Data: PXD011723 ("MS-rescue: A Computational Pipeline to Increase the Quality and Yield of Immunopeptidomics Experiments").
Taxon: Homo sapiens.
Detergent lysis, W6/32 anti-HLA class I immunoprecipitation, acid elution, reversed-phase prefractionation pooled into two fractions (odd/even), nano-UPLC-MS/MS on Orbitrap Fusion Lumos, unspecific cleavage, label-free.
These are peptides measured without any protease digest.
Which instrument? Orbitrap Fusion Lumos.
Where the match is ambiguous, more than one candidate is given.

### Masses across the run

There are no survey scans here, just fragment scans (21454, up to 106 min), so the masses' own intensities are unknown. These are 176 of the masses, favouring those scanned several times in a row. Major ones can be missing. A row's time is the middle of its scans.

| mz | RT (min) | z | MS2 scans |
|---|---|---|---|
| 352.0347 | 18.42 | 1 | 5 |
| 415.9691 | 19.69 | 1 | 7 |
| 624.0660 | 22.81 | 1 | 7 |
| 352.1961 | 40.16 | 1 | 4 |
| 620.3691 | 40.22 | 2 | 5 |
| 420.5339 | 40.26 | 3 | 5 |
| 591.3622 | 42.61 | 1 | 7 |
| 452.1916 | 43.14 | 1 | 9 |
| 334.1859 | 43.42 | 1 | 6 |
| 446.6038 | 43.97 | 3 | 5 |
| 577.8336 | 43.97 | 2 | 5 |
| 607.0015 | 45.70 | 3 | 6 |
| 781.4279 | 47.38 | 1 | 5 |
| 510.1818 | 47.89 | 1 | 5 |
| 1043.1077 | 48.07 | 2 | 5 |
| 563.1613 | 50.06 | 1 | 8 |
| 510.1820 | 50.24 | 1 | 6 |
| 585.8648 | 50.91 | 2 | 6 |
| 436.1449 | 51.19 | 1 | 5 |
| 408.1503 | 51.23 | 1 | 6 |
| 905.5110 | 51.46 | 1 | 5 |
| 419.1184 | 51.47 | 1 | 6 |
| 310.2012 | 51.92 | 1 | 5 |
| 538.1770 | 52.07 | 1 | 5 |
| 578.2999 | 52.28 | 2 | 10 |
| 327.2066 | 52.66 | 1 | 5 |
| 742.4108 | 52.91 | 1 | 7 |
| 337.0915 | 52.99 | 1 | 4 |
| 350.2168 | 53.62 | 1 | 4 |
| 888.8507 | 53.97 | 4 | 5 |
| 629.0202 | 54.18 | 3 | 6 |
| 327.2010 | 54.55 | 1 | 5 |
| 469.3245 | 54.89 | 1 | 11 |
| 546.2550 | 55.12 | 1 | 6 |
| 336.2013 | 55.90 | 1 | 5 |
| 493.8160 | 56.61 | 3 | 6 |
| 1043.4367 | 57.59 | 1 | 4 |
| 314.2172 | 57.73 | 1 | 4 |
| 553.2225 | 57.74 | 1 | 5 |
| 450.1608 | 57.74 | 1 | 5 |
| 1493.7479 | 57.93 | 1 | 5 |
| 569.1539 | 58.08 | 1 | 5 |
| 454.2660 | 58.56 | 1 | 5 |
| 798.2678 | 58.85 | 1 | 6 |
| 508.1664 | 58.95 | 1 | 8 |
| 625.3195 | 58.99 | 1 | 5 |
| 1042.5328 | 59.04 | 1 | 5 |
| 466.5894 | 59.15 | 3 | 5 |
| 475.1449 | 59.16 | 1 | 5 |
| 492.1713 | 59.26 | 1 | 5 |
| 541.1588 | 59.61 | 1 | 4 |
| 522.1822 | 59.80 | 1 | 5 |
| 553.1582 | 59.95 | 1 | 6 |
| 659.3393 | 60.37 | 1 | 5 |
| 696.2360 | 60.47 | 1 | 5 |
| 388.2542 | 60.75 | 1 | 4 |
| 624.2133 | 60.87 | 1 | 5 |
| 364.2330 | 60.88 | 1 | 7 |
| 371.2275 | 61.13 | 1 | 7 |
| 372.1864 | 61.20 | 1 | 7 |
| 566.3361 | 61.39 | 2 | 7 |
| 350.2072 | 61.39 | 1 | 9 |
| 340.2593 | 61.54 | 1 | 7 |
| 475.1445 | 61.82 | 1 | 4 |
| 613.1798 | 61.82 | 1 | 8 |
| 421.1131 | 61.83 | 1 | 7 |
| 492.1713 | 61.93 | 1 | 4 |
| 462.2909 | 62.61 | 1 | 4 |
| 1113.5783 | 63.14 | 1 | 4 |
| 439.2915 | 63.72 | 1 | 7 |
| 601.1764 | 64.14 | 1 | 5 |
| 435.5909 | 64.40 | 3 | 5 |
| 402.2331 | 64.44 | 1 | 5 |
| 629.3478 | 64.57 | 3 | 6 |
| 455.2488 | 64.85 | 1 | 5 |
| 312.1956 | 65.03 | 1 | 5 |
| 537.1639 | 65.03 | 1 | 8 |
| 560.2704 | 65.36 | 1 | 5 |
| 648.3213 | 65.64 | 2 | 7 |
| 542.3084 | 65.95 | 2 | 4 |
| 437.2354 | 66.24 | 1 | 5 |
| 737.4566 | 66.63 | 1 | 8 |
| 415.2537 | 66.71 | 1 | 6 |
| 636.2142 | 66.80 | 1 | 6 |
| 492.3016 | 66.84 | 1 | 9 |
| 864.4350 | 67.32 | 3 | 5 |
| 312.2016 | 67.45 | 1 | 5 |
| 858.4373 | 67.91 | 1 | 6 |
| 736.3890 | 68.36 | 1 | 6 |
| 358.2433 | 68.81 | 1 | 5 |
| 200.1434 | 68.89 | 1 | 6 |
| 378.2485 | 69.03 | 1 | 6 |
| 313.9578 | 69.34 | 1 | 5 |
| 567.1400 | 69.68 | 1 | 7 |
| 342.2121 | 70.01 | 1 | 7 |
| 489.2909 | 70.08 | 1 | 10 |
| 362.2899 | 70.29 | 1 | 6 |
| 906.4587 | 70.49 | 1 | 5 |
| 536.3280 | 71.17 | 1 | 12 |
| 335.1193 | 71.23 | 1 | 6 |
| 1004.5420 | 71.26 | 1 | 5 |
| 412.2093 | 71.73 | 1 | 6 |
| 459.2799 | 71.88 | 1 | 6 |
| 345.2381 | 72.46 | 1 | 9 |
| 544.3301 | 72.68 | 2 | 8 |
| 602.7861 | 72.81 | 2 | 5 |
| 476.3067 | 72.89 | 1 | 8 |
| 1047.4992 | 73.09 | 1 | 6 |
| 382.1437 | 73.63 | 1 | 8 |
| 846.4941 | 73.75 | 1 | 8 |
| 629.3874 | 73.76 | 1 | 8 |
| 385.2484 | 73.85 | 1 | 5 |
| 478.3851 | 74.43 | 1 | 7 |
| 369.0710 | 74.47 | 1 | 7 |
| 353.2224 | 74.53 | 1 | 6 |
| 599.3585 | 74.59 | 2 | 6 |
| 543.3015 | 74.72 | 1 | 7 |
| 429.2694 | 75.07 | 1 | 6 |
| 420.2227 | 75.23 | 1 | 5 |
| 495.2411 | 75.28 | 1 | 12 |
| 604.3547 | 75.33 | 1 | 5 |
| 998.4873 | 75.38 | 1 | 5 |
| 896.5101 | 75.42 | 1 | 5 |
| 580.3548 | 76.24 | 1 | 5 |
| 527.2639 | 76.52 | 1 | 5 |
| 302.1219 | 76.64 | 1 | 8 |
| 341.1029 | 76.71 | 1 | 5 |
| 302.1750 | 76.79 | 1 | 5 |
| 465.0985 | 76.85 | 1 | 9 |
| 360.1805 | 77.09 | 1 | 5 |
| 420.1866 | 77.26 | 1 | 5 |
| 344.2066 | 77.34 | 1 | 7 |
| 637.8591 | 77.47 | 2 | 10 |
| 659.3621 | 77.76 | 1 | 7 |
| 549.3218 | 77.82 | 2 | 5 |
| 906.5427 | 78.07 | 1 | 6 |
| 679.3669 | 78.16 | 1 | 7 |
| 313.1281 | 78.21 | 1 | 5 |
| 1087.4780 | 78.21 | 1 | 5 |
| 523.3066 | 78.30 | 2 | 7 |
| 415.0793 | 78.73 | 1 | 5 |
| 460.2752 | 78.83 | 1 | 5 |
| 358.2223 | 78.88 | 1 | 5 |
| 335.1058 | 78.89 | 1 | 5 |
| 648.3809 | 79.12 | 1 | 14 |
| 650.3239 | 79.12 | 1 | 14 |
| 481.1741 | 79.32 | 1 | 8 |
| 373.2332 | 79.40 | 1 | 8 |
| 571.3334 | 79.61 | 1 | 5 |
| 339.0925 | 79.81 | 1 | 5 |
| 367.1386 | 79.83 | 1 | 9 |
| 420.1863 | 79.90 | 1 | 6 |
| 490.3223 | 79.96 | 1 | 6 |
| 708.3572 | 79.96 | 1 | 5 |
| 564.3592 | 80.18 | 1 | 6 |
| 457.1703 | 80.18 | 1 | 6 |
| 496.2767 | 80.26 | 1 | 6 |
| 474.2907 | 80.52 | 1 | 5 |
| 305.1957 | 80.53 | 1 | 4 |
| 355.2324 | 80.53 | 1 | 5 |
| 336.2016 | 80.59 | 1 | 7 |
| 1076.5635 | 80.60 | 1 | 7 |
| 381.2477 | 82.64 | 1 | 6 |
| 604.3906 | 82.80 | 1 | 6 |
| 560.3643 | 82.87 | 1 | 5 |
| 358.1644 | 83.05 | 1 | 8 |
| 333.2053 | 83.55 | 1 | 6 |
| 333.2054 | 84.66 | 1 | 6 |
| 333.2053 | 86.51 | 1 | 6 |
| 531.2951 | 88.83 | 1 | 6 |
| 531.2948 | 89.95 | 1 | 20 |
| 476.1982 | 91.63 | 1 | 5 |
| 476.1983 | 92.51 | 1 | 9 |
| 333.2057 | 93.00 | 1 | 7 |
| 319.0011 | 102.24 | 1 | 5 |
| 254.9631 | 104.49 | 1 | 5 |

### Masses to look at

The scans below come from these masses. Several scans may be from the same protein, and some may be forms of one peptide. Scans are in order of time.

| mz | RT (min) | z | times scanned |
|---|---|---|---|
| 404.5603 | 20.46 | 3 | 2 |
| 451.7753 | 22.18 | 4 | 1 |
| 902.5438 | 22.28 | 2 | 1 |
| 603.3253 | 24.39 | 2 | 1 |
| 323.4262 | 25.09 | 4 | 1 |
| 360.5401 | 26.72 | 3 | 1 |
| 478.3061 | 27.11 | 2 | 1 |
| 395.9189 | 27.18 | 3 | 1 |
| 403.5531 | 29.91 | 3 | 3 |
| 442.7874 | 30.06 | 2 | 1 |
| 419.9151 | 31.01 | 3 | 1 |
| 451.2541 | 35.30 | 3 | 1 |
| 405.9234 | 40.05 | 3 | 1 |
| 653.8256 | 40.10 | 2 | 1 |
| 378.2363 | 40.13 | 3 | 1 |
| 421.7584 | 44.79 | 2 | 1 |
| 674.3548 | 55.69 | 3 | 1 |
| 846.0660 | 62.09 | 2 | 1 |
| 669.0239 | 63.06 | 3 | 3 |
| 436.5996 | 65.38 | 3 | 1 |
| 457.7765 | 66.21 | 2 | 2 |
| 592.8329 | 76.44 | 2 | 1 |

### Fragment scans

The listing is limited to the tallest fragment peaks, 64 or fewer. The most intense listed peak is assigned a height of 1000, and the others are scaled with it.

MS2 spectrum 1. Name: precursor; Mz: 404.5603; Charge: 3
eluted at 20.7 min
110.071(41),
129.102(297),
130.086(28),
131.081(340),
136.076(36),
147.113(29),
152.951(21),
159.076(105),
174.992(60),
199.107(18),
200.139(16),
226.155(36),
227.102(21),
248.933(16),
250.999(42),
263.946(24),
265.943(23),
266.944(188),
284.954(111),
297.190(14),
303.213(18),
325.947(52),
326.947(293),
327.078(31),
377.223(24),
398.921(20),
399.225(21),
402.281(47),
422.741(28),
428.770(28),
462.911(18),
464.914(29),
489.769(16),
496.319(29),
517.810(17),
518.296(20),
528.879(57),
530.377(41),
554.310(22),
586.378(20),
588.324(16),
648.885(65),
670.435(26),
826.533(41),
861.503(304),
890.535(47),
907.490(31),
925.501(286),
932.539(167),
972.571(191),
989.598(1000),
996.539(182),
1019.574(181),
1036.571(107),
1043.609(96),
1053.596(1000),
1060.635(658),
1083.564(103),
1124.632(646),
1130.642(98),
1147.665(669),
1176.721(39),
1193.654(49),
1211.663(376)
Possible peptides:
#1 SAYRGM(ox)KVRK | very strong, 99%
From: Abnormal spindle-like microcephaly-associated protein (ASPM, Q8IZT6)
Matched peaks:
y8-CH4SO+: 989.598
y8+: 1053.596
y9-CH4SO+: 1060.635
y9+: 1124.632
precursor+: 1211.663
a2+: 131.081
y1-H2O+: 129.102
y8-NH3+: 1036.571
b2+: 159.076
y7+: 890.535
y3+: 402.281
y4+: 530.377
y7-CH4SO+: 826.533
imm. Y: 136.076
y1+: 147.113
y1-NH3+: 130.086
y6-CH4SO+: 670.435
y9-NH3++: 554.310
y2+: 303.213

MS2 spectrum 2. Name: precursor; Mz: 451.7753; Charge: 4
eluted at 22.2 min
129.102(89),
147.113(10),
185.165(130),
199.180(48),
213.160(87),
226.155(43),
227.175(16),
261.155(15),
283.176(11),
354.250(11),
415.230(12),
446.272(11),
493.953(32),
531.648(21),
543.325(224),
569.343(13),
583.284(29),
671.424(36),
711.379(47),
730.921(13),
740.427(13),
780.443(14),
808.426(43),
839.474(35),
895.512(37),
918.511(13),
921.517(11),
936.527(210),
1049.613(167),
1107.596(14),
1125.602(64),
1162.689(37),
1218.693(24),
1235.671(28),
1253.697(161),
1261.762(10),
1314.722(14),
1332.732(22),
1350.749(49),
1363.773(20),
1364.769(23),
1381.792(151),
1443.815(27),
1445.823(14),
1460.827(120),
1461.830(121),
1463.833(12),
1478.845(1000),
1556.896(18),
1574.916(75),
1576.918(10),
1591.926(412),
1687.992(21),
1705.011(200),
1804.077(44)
Possible peptides:
#1 VLLPKKTESHKPGKNK | very strong, 99%
From: Histone H2A type 2-B (H2AC21, Q8IUE6)
Matched peaks:
y13+: 1478.845
y14+: 1591.926
y5+: 543.325
y15+: 1705.011
y11+: 1253.697
y12+: 1381.792
a2+: 185.165
y13-NH3+: 1461.830
y13-H2O+: 1460.827
y1-H2O+: 129.102
b2+: 213.160
y14-NH3+: 1574.916
y10+: 1125.602
LL-CO internal: 199.180
precursor+: 1804.077
PK internal: 226.155
y8+: 895.512
y6+: 671.424
y12-NH3+: 1364.769
y15-NH3+: 1687.992
y12-H2O+: 1363.773
LL internal: 227.175
y2+: 261.155
y10-H2O+: 1107.596
y13-H2O++: 730.921
y4+: 446.272
PKK internal: 354.250
KPG internal: 283.176
b11+: 1261.762
y1+: 147.113

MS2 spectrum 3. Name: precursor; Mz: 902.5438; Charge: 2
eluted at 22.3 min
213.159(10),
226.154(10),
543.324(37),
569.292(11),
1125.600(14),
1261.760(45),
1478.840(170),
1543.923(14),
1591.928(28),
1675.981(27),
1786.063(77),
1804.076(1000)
Same neutral mass as scan 2, in a different charge state and at about the same time. The peaks in common include scan 2's b2+, b11+, y5+, y10+, y13+ and y14+.
Possible peptides:
#1 VLLPKKTESHKPGKNK | strong, 90%
From: Histone H2A type 2-B (H2AC21, Q8IUE6)
Matched peaks:
precursor+: 1804.076
y13+: 1478.840
b11+: 1261.760
y5+: 543.324
y14+: 1591.928
b14+: 1543.923
y10+: 1125.600
b2+: 213.159

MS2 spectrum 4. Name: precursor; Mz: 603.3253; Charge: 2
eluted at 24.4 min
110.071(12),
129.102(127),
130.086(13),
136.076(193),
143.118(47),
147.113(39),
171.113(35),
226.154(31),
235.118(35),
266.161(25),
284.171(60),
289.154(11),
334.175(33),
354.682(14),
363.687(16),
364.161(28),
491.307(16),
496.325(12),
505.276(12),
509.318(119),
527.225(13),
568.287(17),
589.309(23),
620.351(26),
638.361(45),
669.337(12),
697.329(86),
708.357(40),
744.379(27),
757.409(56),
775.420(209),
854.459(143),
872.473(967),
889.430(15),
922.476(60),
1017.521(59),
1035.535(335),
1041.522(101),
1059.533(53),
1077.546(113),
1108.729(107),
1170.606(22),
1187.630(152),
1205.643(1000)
Possible peptides:
#1 GIYPHEPKHK | very strong, 99%
From: Pescadillo homolog (PES1, O00541)
Matched peaks:
precursor+: 1205.643
y7+: 872.473
y8+: 1035.535
y6+: 775.420
imm. Y: 136.076
y7-H2O+: 854.459
y1-H2O+: 129.102
y4+: 509.318
b9-H2O+: 1041.522
b6+: 697.329
b8+: 922.476
y2+: 284.171
y8-H2O+: 1017.521
y6-H2O+: 757.409
b9+: 1059.533
a2+: 143.118
y5+: 638.361
y1+: 147.113
PH internal: 235.118
b2+: 171.113
b3+: 334.175
PK internal: 226.154
PHE internal: 364.161
y5-H2O+: 620.351
y2-H2O+: 266.161
PHEPK internal: 589.309
b5+: 568.287
y4-H2O+: 491.307
YPHE internal: 527.225
y1-NH3+: 130.086
imm. H: 110.071
a6+: 669.337

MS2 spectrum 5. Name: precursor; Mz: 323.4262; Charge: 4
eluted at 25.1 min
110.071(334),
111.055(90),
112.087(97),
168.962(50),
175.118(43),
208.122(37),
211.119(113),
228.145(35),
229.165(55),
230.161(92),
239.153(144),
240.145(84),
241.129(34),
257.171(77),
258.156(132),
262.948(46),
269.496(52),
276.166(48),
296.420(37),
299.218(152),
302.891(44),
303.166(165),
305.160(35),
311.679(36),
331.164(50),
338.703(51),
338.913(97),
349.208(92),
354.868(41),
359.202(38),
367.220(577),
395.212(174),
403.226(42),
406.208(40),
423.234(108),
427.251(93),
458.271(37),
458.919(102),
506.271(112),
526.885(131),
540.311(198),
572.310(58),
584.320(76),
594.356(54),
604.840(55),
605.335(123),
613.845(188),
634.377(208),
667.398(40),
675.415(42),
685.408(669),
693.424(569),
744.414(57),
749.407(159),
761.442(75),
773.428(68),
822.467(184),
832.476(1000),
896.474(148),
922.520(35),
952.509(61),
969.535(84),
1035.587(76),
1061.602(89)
Possible peptides:
#1 RTHARVM(ox)TRF | strong, 90%
From: Protein transport protein Sec16A (SEC16A, O15027)
Matched peaks:
y7-CH4SO+: 832.476
a3+: 367.220
imm. H: 110.071
b3+: 395.212
b5-NH3++: 303.166
y7+: 896.474
b2+: 258.156
y5-CH4SO+: 605.335
y4-CH4SO+: 506.271
y3+: 423.234
imm. R-NH3: 112.087
a2+: 230.161
b9-CH4SO+: 1061.602
y8-CH4SO+: 969.535
b2-H2O+: 240.145
y6-CH4SO+: 761.442
y3-NH3+: 406.208
b5+++: 208.122
b5++: 311.679
y2-NH3+: 305.160
b2-NH3+: 241.129

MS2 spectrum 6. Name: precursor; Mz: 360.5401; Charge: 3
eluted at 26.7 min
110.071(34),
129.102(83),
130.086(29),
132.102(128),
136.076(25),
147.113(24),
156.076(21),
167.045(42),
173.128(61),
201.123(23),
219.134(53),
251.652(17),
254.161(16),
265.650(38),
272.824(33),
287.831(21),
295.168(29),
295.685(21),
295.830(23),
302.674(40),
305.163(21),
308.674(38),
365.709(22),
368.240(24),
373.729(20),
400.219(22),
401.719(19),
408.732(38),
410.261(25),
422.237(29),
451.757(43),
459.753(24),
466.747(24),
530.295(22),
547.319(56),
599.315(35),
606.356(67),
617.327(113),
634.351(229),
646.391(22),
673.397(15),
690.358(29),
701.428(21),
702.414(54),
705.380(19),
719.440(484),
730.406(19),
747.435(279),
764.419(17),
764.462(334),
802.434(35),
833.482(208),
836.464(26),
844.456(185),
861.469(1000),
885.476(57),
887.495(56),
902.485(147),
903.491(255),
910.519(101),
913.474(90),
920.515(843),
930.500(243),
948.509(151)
Possible peptides:
#1 RPRHSLNSL | very strong, 99%
From: Lysine-specific demethylase 5B (KDM5B, Q9UGL1)
Matched peaks:
a8+: 920.515
a6+: 719.440
b6+: 747.435
b8-H2O+: 930.500
b5+: 634.351
b7-NH3+: 844.456
b8+: 948.509
y1+: 132.102
b5-NH3+: 617.327
a5+: 606.356
b4+: 547.319
y2+: 219.134
b5-H2O++: 308.674
b4-NH3++: 265.650
imm. H: 110.071
b7-H2O++: 422.237
b3+: 410.261
y2-H2O+: 201.123
b4-NH3+: 530.295
b6-NH3++: 365.709
PRHSLN internal: 705.380
b6-NH3+: 730.406
b2+: 254.161

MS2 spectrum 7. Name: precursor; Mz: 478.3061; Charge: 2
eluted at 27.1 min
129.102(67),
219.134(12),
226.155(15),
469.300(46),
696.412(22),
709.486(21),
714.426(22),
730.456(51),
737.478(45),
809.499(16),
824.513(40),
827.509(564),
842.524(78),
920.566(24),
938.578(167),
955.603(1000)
Possible peptides:
#1 KPGRKGISL | weak, 60%
#2 KPIKNRSI | weak, 40%
Another sequence also explains some of the peaks.
From: Activated RNA polymerase II transcriptional coactivator p15 (SUB1, P53999), if the peptide is right
Matched peaks for the leading candidate:
precursor+: 955.603
y8+: 827.509
y7+: 730.456
precursor-H2O++: 469.300
b7+: 737.478
b8+: 824.513
a7+: 709.486
y8-H2O+: 809.499
b2+: 226.155
y2+: 219.134

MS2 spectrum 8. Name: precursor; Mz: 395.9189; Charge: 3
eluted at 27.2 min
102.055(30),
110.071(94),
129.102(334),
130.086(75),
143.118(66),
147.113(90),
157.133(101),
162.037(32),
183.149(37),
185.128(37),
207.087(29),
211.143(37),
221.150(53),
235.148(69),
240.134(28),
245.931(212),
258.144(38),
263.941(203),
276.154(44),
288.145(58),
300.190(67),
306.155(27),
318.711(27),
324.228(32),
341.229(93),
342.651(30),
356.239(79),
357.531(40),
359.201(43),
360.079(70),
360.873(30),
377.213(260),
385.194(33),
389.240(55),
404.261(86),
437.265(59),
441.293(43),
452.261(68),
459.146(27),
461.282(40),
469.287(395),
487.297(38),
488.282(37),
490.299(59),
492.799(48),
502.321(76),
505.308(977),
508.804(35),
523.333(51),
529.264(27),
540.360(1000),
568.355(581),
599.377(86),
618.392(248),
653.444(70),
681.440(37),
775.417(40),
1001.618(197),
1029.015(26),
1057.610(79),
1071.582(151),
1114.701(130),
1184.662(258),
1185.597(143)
Possible peptides:
#1 AIRQVITTRK | very strong, 99%
From: Prostate tumor-overexpressed gene 1 protein (PTOV1, Q86YD1)
Matched peaks:
a5+: 540.360
y4+: 505.308
b5+: 568.355
b4+: 469.287
y1-H2O+: 129.102
y5+: 618.392
y8+: 1001.618
y9+: 1114.701
a2+: 157.133
b3+: 341.229
y1+: 147.113
y3+: 404.261
y1-NH3+: 130.086
a6+: 653.444
b4++: 235.148
b4-NH3+: 452.261
y8-NH3++: 492.799
TTR internal: 359.201
a4+: 441.293
y4-H2O+: 487.297
b2+: 185.128
y4-NH3+: 488.282
b6+: 681.440

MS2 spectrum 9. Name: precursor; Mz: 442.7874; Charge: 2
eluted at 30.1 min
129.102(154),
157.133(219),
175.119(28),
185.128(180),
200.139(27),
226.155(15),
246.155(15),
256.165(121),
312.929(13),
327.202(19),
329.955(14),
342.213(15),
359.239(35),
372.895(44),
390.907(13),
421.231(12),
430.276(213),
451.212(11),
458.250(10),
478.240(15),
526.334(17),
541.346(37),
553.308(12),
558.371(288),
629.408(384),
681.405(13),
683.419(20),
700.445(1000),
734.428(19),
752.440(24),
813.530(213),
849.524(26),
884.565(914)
Possible peptides:
#1 ALAAKALAR | very strong, 99%
From: Melanoma-associated antigen F1 (MAGEF1, Q9HAY2)
Matched peaks:
y7+: 700.445
precursor+: 884.565
y6+: 629.408
y5+: 558.371
a2+: 157.133
y4+: 430.276
y8+: 813.530
b2+: 185.128
b3+: 256.165
y5-NH3+: 541.346
y3+: 359.239
y1+: 175.119
AK internal: 200.139
y7-NH3+: 683.419
b4+: 327.202
b6+: 526.334
y2+: 246.155
y3-NH3+: 342.213

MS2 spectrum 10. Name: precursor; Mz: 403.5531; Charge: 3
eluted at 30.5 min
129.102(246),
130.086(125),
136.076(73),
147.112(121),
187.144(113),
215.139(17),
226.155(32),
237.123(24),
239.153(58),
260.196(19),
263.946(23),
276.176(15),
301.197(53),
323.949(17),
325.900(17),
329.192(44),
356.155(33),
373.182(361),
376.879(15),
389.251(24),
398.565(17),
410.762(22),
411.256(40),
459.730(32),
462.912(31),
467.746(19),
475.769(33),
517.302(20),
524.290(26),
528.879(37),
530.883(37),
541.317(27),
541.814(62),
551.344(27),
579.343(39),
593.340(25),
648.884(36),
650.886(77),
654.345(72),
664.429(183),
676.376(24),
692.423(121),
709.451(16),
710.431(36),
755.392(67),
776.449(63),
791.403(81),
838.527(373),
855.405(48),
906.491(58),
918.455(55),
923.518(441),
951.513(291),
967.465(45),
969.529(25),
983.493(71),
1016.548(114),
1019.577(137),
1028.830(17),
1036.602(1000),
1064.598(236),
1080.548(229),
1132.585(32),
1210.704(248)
Possible peptides:
#1 KPKDM(ox)GFTRL | strong, 90%
From: Calcium uptake protein 1, mitochondrial (MICU1, Q9BPX6)
Matched peaks:
y9+: 1080.548
y9-CH4SO+: 1016.548
y7-CH4SO+: 791.403
y8+: 983.493
y7+: 855.405
b2+: 226.155
y5+: 593.340
y3+: 389.251
y6-CH4SO+: 676.376
Further peaks fit a co-eluting peptide: RTDKRFFLK [z=3] - y1+ 147.112, y2+ 260.196, b3+ 373.182, y5+ 710.431, y6+ 838.527, b7+ 951.513, b8+ 1064.598

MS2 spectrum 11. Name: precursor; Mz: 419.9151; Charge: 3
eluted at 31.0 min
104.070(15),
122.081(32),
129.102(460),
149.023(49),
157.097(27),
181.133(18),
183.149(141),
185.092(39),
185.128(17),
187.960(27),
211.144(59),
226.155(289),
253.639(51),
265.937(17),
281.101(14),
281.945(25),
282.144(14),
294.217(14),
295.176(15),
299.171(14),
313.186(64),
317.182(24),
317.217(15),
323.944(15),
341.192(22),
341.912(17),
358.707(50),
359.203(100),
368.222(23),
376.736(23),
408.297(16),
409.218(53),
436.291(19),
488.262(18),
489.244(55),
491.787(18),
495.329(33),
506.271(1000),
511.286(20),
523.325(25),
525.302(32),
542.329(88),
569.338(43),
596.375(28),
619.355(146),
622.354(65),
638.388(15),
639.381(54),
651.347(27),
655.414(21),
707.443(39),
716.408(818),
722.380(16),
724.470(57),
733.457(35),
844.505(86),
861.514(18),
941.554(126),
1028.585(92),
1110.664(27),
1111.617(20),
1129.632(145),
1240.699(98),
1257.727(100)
Possible peptides:
#1 KTSPKPLPSRF | very strong, 99%
From: Microtubule organization protein AKNA (AKNA, Q7Z591)
Matched peaks:
y4+: 506.271
y6+: 716.408
PK internal: 226.155
y5+: 619.355
y10+: 1129.632
PL-CO internal: 183.149
y8+: 941.554
precursor+: 1257.727
y9+: 1028.585
b5+: 542.329
y7+: 844.505
b6-NH3+: 622.354
SPK internal: 313.186
PL internal: 211.144
y4-NH3+: 489.244
b6+: 639.381
y3+: 409.218
y4++: 253.639
y6++: 358.707
SP internal: 185.092
b5-NH3+: 525.302
SP-CO internal: 157.097
b3+: 317.182
b7++: 376.736
b7-NH3++: 368.222
PSR internal: 341.192
y10-H2O+: 1111.617
PKPL internal: 436.291
y4-H2O+: 488.262
SPK-H2O internal: 295.176
b3-H2O+: 299.171

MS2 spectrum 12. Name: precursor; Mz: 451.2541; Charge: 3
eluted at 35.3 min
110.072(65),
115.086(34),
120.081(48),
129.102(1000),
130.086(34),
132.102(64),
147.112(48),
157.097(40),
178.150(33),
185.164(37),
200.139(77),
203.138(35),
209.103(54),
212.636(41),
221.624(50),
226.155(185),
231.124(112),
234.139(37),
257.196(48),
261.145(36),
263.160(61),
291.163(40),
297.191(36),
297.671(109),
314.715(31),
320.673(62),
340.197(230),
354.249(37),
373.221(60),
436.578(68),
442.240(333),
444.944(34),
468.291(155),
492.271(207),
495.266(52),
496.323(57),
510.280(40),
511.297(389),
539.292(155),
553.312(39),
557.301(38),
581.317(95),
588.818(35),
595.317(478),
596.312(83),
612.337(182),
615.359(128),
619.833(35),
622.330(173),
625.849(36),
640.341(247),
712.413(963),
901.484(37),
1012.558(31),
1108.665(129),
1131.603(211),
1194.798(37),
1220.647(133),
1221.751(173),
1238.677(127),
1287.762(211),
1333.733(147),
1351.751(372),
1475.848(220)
Possible peptides:
#1 SPRTPTPFKHAL | very strong, 99%
From: Transcriptional activator Myb (MYB, P10242)
Matched peaks:
y6+: 712.413
a5+: 511.297
precursor+: 1351.751
b4+: 442.240
b6+: 640.341
y3+: 340.197
b10-H2O+: 1131.603
b6-H2O+: 622.330
b5+: 539.292
y4+: 468.291
b11+: 1220.647
y5+: 615.359
PFKHA internal: 581.317
imm. H: 110.072
y1+: 132.102
b6++: 320.673
PFK internal: 373.221
b4++: 221.624
imm. F: 120.081
PFKH internal: 510.280
a2+: 157.097
PRTPT internal: 553.312
b5-H2O++: 261.145
y2+: 203.138
b9+: 1012.558

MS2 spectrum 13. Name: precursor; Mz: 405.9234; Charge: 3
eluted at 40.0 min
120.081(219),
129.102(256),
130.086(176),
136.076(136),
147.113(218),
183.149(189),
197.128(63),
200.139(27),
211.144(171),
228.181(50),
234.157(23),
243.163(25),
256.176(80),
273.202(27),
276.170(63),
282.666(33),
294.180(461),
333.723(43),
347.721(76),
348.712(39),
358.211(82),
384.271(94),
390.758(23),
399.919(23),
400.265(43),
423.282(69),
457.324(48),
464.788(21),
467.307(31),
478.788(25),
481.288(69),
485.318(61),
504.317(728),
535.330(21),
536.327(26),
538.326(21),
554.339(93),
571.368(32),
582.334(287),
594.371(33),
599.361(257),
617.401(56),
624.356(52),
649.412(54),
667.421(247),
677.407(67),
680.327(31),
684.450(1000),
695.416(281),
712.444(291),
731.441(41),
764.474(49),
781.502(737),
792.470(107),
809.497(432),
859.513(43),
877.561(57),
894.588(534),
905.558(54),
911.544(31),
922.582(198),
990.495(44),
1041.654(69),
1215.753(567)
Possible peptides:
#1 RVKTNLPIFK | very strong, 99%
From: Sorting nexin-3 (SNX3, O60493)
Matched peaks:
a6+: 684.450
a7+: 781.502
y4+: 504.317
precursor+: 1215.753
a8+: 894.588
y2+: 294.180
b7+: 809.497
b6+: 712.444
b5-NH3+: 582.334
b6-NH3+: 695.416
b5+: 599.361
y1-H2O+: 129.102
b2-NH3++: 120.081
y1+: 147.113
b8+: 922.582
LP-CO internal: 183.149
y1-NH3+: 130.086
LP internal: 211.144
b7-NH3+: 792.470
b3+: 384.271
PIF internal: 358.211
b2+: 256.176
b6-H2O++: 347.721
y2-H2O+: 276.170
b4+: 485.318
y5+: 617.401
b8-NH3+: 905.558
a2+: 228.181
a4+: 457.324
y6+: 731.441
a5+: 571.368
b4-H2O+: 467.307
b4++: 243.163
precursor-H2O+++: 399.919
b4-H2O++: 234.157
b9++: 535.330

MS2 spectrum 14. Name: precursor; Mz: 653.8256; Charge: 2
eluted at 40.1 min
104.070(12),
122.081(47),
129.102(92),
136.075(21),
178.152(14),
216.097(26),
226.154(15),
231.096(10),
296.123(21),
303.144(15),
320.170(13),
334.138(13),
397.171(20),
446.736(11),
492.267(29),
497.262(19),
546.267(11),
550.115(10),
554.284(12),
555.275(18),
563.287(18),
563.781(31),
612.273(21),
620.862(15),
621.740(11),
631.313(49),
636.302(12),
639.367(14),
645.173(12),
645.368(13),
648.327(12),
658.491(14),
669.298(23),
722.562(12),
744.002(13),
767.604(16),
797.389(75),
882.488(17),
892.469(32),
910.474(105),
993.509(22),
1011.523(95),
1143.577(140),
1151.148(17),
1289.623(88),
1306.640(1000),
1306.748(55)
Possible peptides:
#1 YRYEGKITNY | very strong, 99%
From: V(D)J recombination-activating protein 1 (RAG1, P15918)
Matched peaks:
precursor+: 1306.640
y9+: 1143.577
b7+: 910.474
b8+: 1011.523
b6+: 797.389
b7-H2O+: 892.469
y9-NH3++: 563.781
b5+: 669.298
b8-H2O+: 993.509
b4+: 612.273
imm. Y: 136.075
y2+: 296.123
y3+: 397.171
b8-H2O++: 497.262
b9++: 563.287
b2-NH3+: 303.144
b2+: 320.170
b9-H2O++: 554.284
b7-H2O++: 446.736

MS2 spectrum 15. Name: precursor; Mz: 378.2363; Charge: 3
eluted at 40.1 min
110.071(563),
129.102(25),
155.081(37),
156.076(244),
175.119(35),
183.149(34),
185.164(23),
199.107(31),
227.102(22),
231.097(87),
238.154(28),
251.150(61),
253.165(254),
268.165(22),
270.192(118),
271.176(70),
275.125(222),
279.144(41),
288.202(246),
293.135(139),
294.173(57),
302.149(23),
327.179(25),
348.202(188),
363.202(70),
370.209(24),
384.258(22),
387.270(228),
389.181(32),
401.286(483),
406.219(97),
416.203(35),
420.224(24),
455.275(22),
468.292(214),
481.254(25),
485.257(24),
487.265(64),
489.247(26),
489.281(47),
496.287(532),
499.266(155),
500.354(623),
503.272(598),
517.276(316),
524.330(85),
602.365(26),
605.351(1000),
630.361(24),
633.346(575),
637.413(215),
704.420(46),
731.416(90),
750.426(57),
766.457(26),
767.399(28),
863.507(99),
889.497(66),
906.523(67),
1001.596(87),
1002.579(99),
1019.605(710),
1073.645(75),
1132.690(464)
Possible peptides:
#1 IRPEHVLRL | very strong, 99%
From: Protein unc-119 homolog B (UNC119B, A6NIH7)
Matched peaks:
a5+: 605.351
y8+: 1019.605
y4+: 500.354
b5+: 633.346
imm. H: 110.071
b4+: 496.287
y3+: 401.286
precursor+: 1132.690
b2-NH3+: 253.165
y2+: 288.202
y5+: 637.413
a4+: 468.292
b2+: 270.192
y8-NH3+: 1002.579
y7+: 863.507
b8+: 1001.596
y2-NH3+: 271.176
b3-H2O++: 175.119
PE-CO internal: 199.107
y6+: 766.457
y3-NH3+: 384.258
PE internal: 227.102

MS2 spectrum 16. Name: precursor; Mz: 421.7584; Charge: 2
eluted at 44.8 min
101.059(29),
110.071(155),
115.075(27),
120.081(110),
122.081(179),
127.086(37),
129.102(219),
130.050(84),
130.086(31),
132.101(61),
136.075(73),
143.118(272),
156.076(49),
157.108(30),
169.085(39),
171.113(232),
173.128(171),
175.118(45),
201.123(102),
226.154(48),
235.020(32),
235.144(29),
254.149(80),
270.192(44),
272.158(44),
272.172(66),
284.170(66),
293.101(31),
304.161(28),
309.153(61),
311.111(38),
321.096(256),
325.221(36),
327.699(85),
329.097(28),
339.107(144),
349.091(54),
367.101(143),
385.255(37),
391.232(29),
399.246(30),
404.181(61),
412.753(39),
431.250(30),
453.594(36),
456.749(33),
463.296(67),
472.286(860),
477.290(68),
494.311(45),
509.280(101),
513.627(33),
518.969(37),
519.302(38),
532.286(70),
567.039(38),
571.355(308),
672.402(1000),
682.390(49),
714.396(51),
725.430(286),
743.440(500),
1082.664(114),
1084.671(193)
Possible peptides:
#1 VATVSLPR | very strong, 98%
From: Trypsin (P00761, Sus scrofa), a common contaminant
Matched peaks:
y6+: 672.402
y4+: 472.286
y7+: 743.440
y7-H2O+: 725.430
a2+: 143.118
b2+: 171.113
TV-CO internal: 173.128
TV internal: 201.123
y6-H2O++: 327.699
b3-H2O+: 254.149
y2+: 272.172
y1+: 175.118
b3+: 272.158
precursor-H2O++: 412.753
y3+: 385.255
y1-H2O+: 157.108

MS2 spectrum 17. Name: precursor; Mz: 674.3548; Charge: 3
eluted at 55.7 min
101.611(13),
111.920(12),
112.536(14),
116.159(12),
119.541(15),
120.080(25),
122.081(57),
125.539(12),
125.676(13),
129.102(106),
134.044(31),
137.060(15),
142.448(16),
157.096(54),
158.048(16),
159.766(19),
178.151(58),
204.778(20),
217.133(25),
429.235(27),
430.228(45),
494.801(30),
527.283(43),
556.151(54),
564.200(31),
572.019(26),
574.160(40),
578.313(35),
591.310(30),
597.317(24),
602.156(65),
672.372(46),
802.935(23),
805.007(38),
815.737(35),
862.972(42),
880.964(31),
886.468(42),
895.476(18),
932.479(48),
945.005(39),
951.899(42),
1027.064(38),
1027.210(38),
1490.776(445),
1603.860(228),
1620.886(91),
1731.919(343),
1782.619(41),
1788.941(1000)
Possible peptides:
#1 AKDVKFGADARALM(ox)LQGVD | strong, 90%
From: 60 kDa heat shock protein, mitochondrial (HSPD1, P10809)
Matched peaks:
b17+: 1788.941
b14+: 1490.776
b16+: 1731.919
b15+: 1603.860
GV-CO internal: 129.102
GV internal: 157.096
b9+: 932.479
b13++: 672.372
b17-NH3++: 886.468
y1+: 134.044
imm. F: 120.080

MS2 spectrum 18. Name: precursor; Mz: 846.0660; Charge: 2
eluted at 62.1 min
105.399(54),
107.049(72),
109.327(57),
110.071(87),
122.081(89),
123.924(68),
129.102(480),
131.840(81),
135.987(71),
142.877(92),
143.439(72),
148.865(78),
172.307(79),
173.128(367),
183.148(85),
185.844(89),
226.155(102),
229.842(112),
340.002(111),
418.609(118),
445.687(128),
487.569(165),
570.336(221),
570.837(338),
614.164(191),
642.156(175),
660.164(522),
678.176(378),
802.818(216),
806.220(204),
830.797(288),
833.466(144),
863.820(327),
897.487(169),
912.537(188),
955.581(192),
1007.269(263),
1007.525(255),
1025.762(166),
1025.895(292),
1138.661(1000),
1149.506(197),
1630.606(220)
Possible peptides: unknown

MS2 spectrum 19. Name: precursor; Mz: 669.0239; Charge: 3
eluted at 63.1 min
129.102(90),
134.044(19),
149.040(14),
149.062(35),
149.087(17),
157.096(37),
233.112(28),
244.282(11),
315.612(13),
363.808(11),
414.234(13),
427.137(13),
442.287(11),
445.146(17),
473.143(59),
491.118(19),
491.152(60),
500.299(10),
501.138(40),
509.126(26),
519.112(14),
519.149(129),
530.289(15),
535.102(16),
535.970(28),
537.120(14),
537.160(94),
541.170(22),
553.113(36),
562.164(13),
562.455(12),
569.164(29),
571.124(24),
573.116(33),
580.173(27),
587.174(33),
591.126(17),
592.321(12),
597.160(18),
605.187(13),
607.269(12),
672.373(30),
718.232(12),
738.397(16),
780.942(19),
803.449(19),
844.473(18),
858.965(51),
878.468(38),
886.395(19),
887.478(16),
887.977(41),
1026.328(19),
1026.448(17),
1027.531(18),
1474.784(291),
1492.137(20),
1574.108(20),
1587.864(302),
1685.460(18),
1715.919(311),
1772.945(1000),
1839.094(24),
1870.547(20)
Relative to scan 17, the neutral mass is about 15.99 Da lighter. The peaks in common include that scan's b13++ and y1+. Moved by the same mass: that scan's b14+ to 1474.784, b15+ to 1587.864, b16+ to 1715.919, b17+ to 1772.945.
Possible peptides:
#1 AKDVKFGADARALMLQGVD | strong, 90%
From: 60 kDa heat shock protein, mitochondrial (HSPD1, P10809)
Matched peaks:
b17+: 1772.945
b16+: 1715.919
b15+: 1587.864
b14+: 1474.784
GV-CO internal: 129.102
b17-NH3++: 878.468
GV internal: 157.096
b13++: 672.373
y2+: 233.112
y1+: 134.044
b4+: 414.234

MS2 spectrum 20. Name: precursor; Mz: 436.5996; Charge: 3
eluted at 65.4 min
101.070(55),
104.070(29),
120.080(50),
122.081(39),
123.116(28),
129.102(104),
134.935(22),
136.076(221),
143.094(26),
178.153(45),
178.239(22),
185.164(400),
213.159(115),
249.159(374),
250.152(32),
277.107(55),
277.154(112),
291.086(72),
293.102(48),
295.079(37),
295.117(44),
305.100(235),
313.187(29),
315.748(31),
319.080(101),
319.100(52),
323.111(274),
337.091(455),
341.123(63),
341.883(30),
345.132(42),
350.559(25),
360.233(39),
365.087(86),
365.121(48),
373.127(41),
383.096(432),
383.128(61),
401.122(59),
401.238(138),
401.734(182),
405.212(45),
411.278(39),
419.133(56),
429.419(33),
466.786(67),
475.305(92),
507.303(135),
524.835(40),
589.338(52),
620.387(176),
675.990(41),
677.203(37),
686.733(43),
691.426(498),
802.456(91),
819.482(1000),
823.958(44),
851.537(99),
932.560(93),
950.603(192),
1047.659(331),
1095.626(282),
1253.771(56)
Possible peptides:
#1 VIYIQAIFRGK | very strong, 99%
From: Abnormal spindle-like microcephaly-associated protein (ASPM, Q8IZT6)
Matched peaks:
y7+: 819.482
y6+: 691.426
a2+: 185.164
IY-CO internal: 249.159
y9+: 1095.626
imm. Y: 136.076
y7-NH3++: 401.734
y5+: 620.387
y4+: 507.303
b2+: 213.159
IY internal: 277.154
y1-H2O+: 129.102
y8+: 932.560
y7-NH3+: 802.456
y8++: 466.786
imm. Q: 101.070
imm. F: 120.080
YIQ internal: 405.212
y3+: 360.233
IQA internal: 313.187

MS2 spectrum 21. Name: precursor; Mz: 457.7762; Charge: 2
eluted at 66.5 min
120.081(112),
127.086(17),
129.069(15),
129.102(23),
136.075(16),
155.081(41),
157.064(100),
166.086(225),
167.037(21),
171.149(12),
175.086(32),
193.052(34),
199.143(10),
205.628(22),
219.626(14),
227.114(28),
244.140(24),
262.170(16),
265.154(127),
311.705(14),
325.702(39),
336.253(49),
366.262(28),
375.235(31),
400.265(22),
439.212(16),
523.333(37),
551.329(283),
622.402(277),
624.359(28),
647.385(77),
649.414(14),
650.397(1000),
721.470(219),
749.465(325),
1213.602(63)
Possible peptides:
#1 SRPPLVVF | strong, 90%
From: Transmembrane protein 248 (TMEM248, Q9NWD8)
Matched peaks:
b6+: 650.397
b7+: 749.465
b5+: 551.329
a6+: 622.402
y1+: 166.086
a7+: 721.470
y2+: 265.154
imm. F: 120.081
b6++: 325.702
a5+: 523.333
b7++: 375.235
b2-NH3+: 227.114
b2+: 244.140
b4++: 219.626
VV-CO internal: 171.149
VV internal: 199.143

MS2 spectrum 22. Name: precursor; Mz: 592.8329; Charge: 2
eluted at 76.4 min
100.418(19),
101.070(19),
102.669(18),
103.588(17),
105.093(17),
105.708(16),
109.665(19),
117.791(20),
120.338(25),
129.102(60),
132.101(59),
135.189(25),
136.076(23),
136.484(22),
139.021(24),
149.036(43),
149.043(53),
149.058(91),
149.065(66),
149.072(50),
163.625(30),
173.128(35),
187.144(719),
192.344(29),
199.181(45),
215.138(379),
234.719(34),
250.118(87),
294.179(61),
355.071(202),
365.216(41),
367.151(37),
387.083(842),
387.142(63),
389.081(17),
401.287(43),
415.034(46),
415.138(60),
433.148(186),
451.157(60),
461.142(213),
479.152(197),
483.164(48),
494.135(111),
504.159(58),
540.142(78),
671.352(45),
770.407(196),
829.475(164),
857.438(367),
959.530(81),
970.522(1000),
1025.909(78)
Possible peptides: unknown

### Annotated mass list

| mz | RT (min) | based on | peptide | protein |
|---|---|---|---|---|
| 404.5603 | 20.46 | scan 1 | SAYRGM(ox)KVRK | ASPM |
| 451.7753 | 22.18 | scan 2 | VLLPKKTESHKPGKNK | H2AC21 |
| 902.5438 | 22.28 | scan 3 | VLLPKKTESHKPGKNK | H2AC21 |
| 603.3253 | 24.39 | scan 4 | GIYPHEPKHK | PES1 |
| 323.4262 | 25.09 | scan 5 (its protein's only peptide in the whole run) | RTHARVM(ox)TRF | SEC16A (rests on one peptide) |
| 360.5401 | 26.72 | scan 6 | RPRHSLNSL | KDM5B |
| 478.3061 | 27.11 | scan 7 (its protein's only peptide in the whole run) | KPGRKGISL (uncertain) | SUB1, if the peptide is right (rests on one peptide) |
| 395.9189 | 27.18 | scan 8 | AIRQVITTRK | PTOV1 |
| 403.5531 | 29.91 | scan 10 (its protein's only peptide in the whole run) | KPKDM(ox)GFTRL | MICU1 (rests on one peptide) |
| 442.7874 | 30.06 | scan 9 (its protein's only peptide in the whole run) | ALAAKALAR | MAGEF1 (rests on one peptide) |
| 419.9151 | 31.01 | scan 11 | KTSPKPLPSRF | AKNA |
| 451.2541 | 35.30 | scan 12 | SPRTPTPFKHAL | MYB |
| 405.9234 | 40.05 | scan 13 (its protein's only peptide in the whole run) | RVKTNLPIFK | SNX3 (rests on one peptide) |
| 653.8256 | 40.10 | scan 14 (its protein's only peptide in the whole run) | YRYEGKITNY | RAG1 (rests on one peptide) |
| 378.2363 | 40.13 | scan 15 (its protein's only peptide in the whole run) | IRPEHVLRL | UNC119B (rests on one peptide) |
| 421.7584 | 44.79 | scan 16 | VATVSLPR | Trypsin (P00761) of Sus scrofa, a contaminant |
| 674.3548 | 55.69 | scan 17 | AKDVKFGADARALM(ox)LQGVD | HSPD1 |
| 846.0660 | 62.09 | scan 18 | not assigned | - |
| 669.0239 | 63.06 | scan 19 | AKDVKFGADARALMLQGVD | HSPD1 |
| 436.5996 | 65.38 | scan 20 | VIYIQAIFRGK | ASPM |
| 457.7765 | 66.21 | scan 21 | SRPPLVVF | TMEM248 |
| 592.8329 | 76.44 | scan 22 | not assigned | - |

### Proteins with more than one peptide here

- Scans 1 and 20: 2 peptides of Abnormal spindle-like microcephaly-associated protein (ASPM, Q8IZT6). These scans cover residues 2029-2038 and 2243-2253 of its 3477 residues.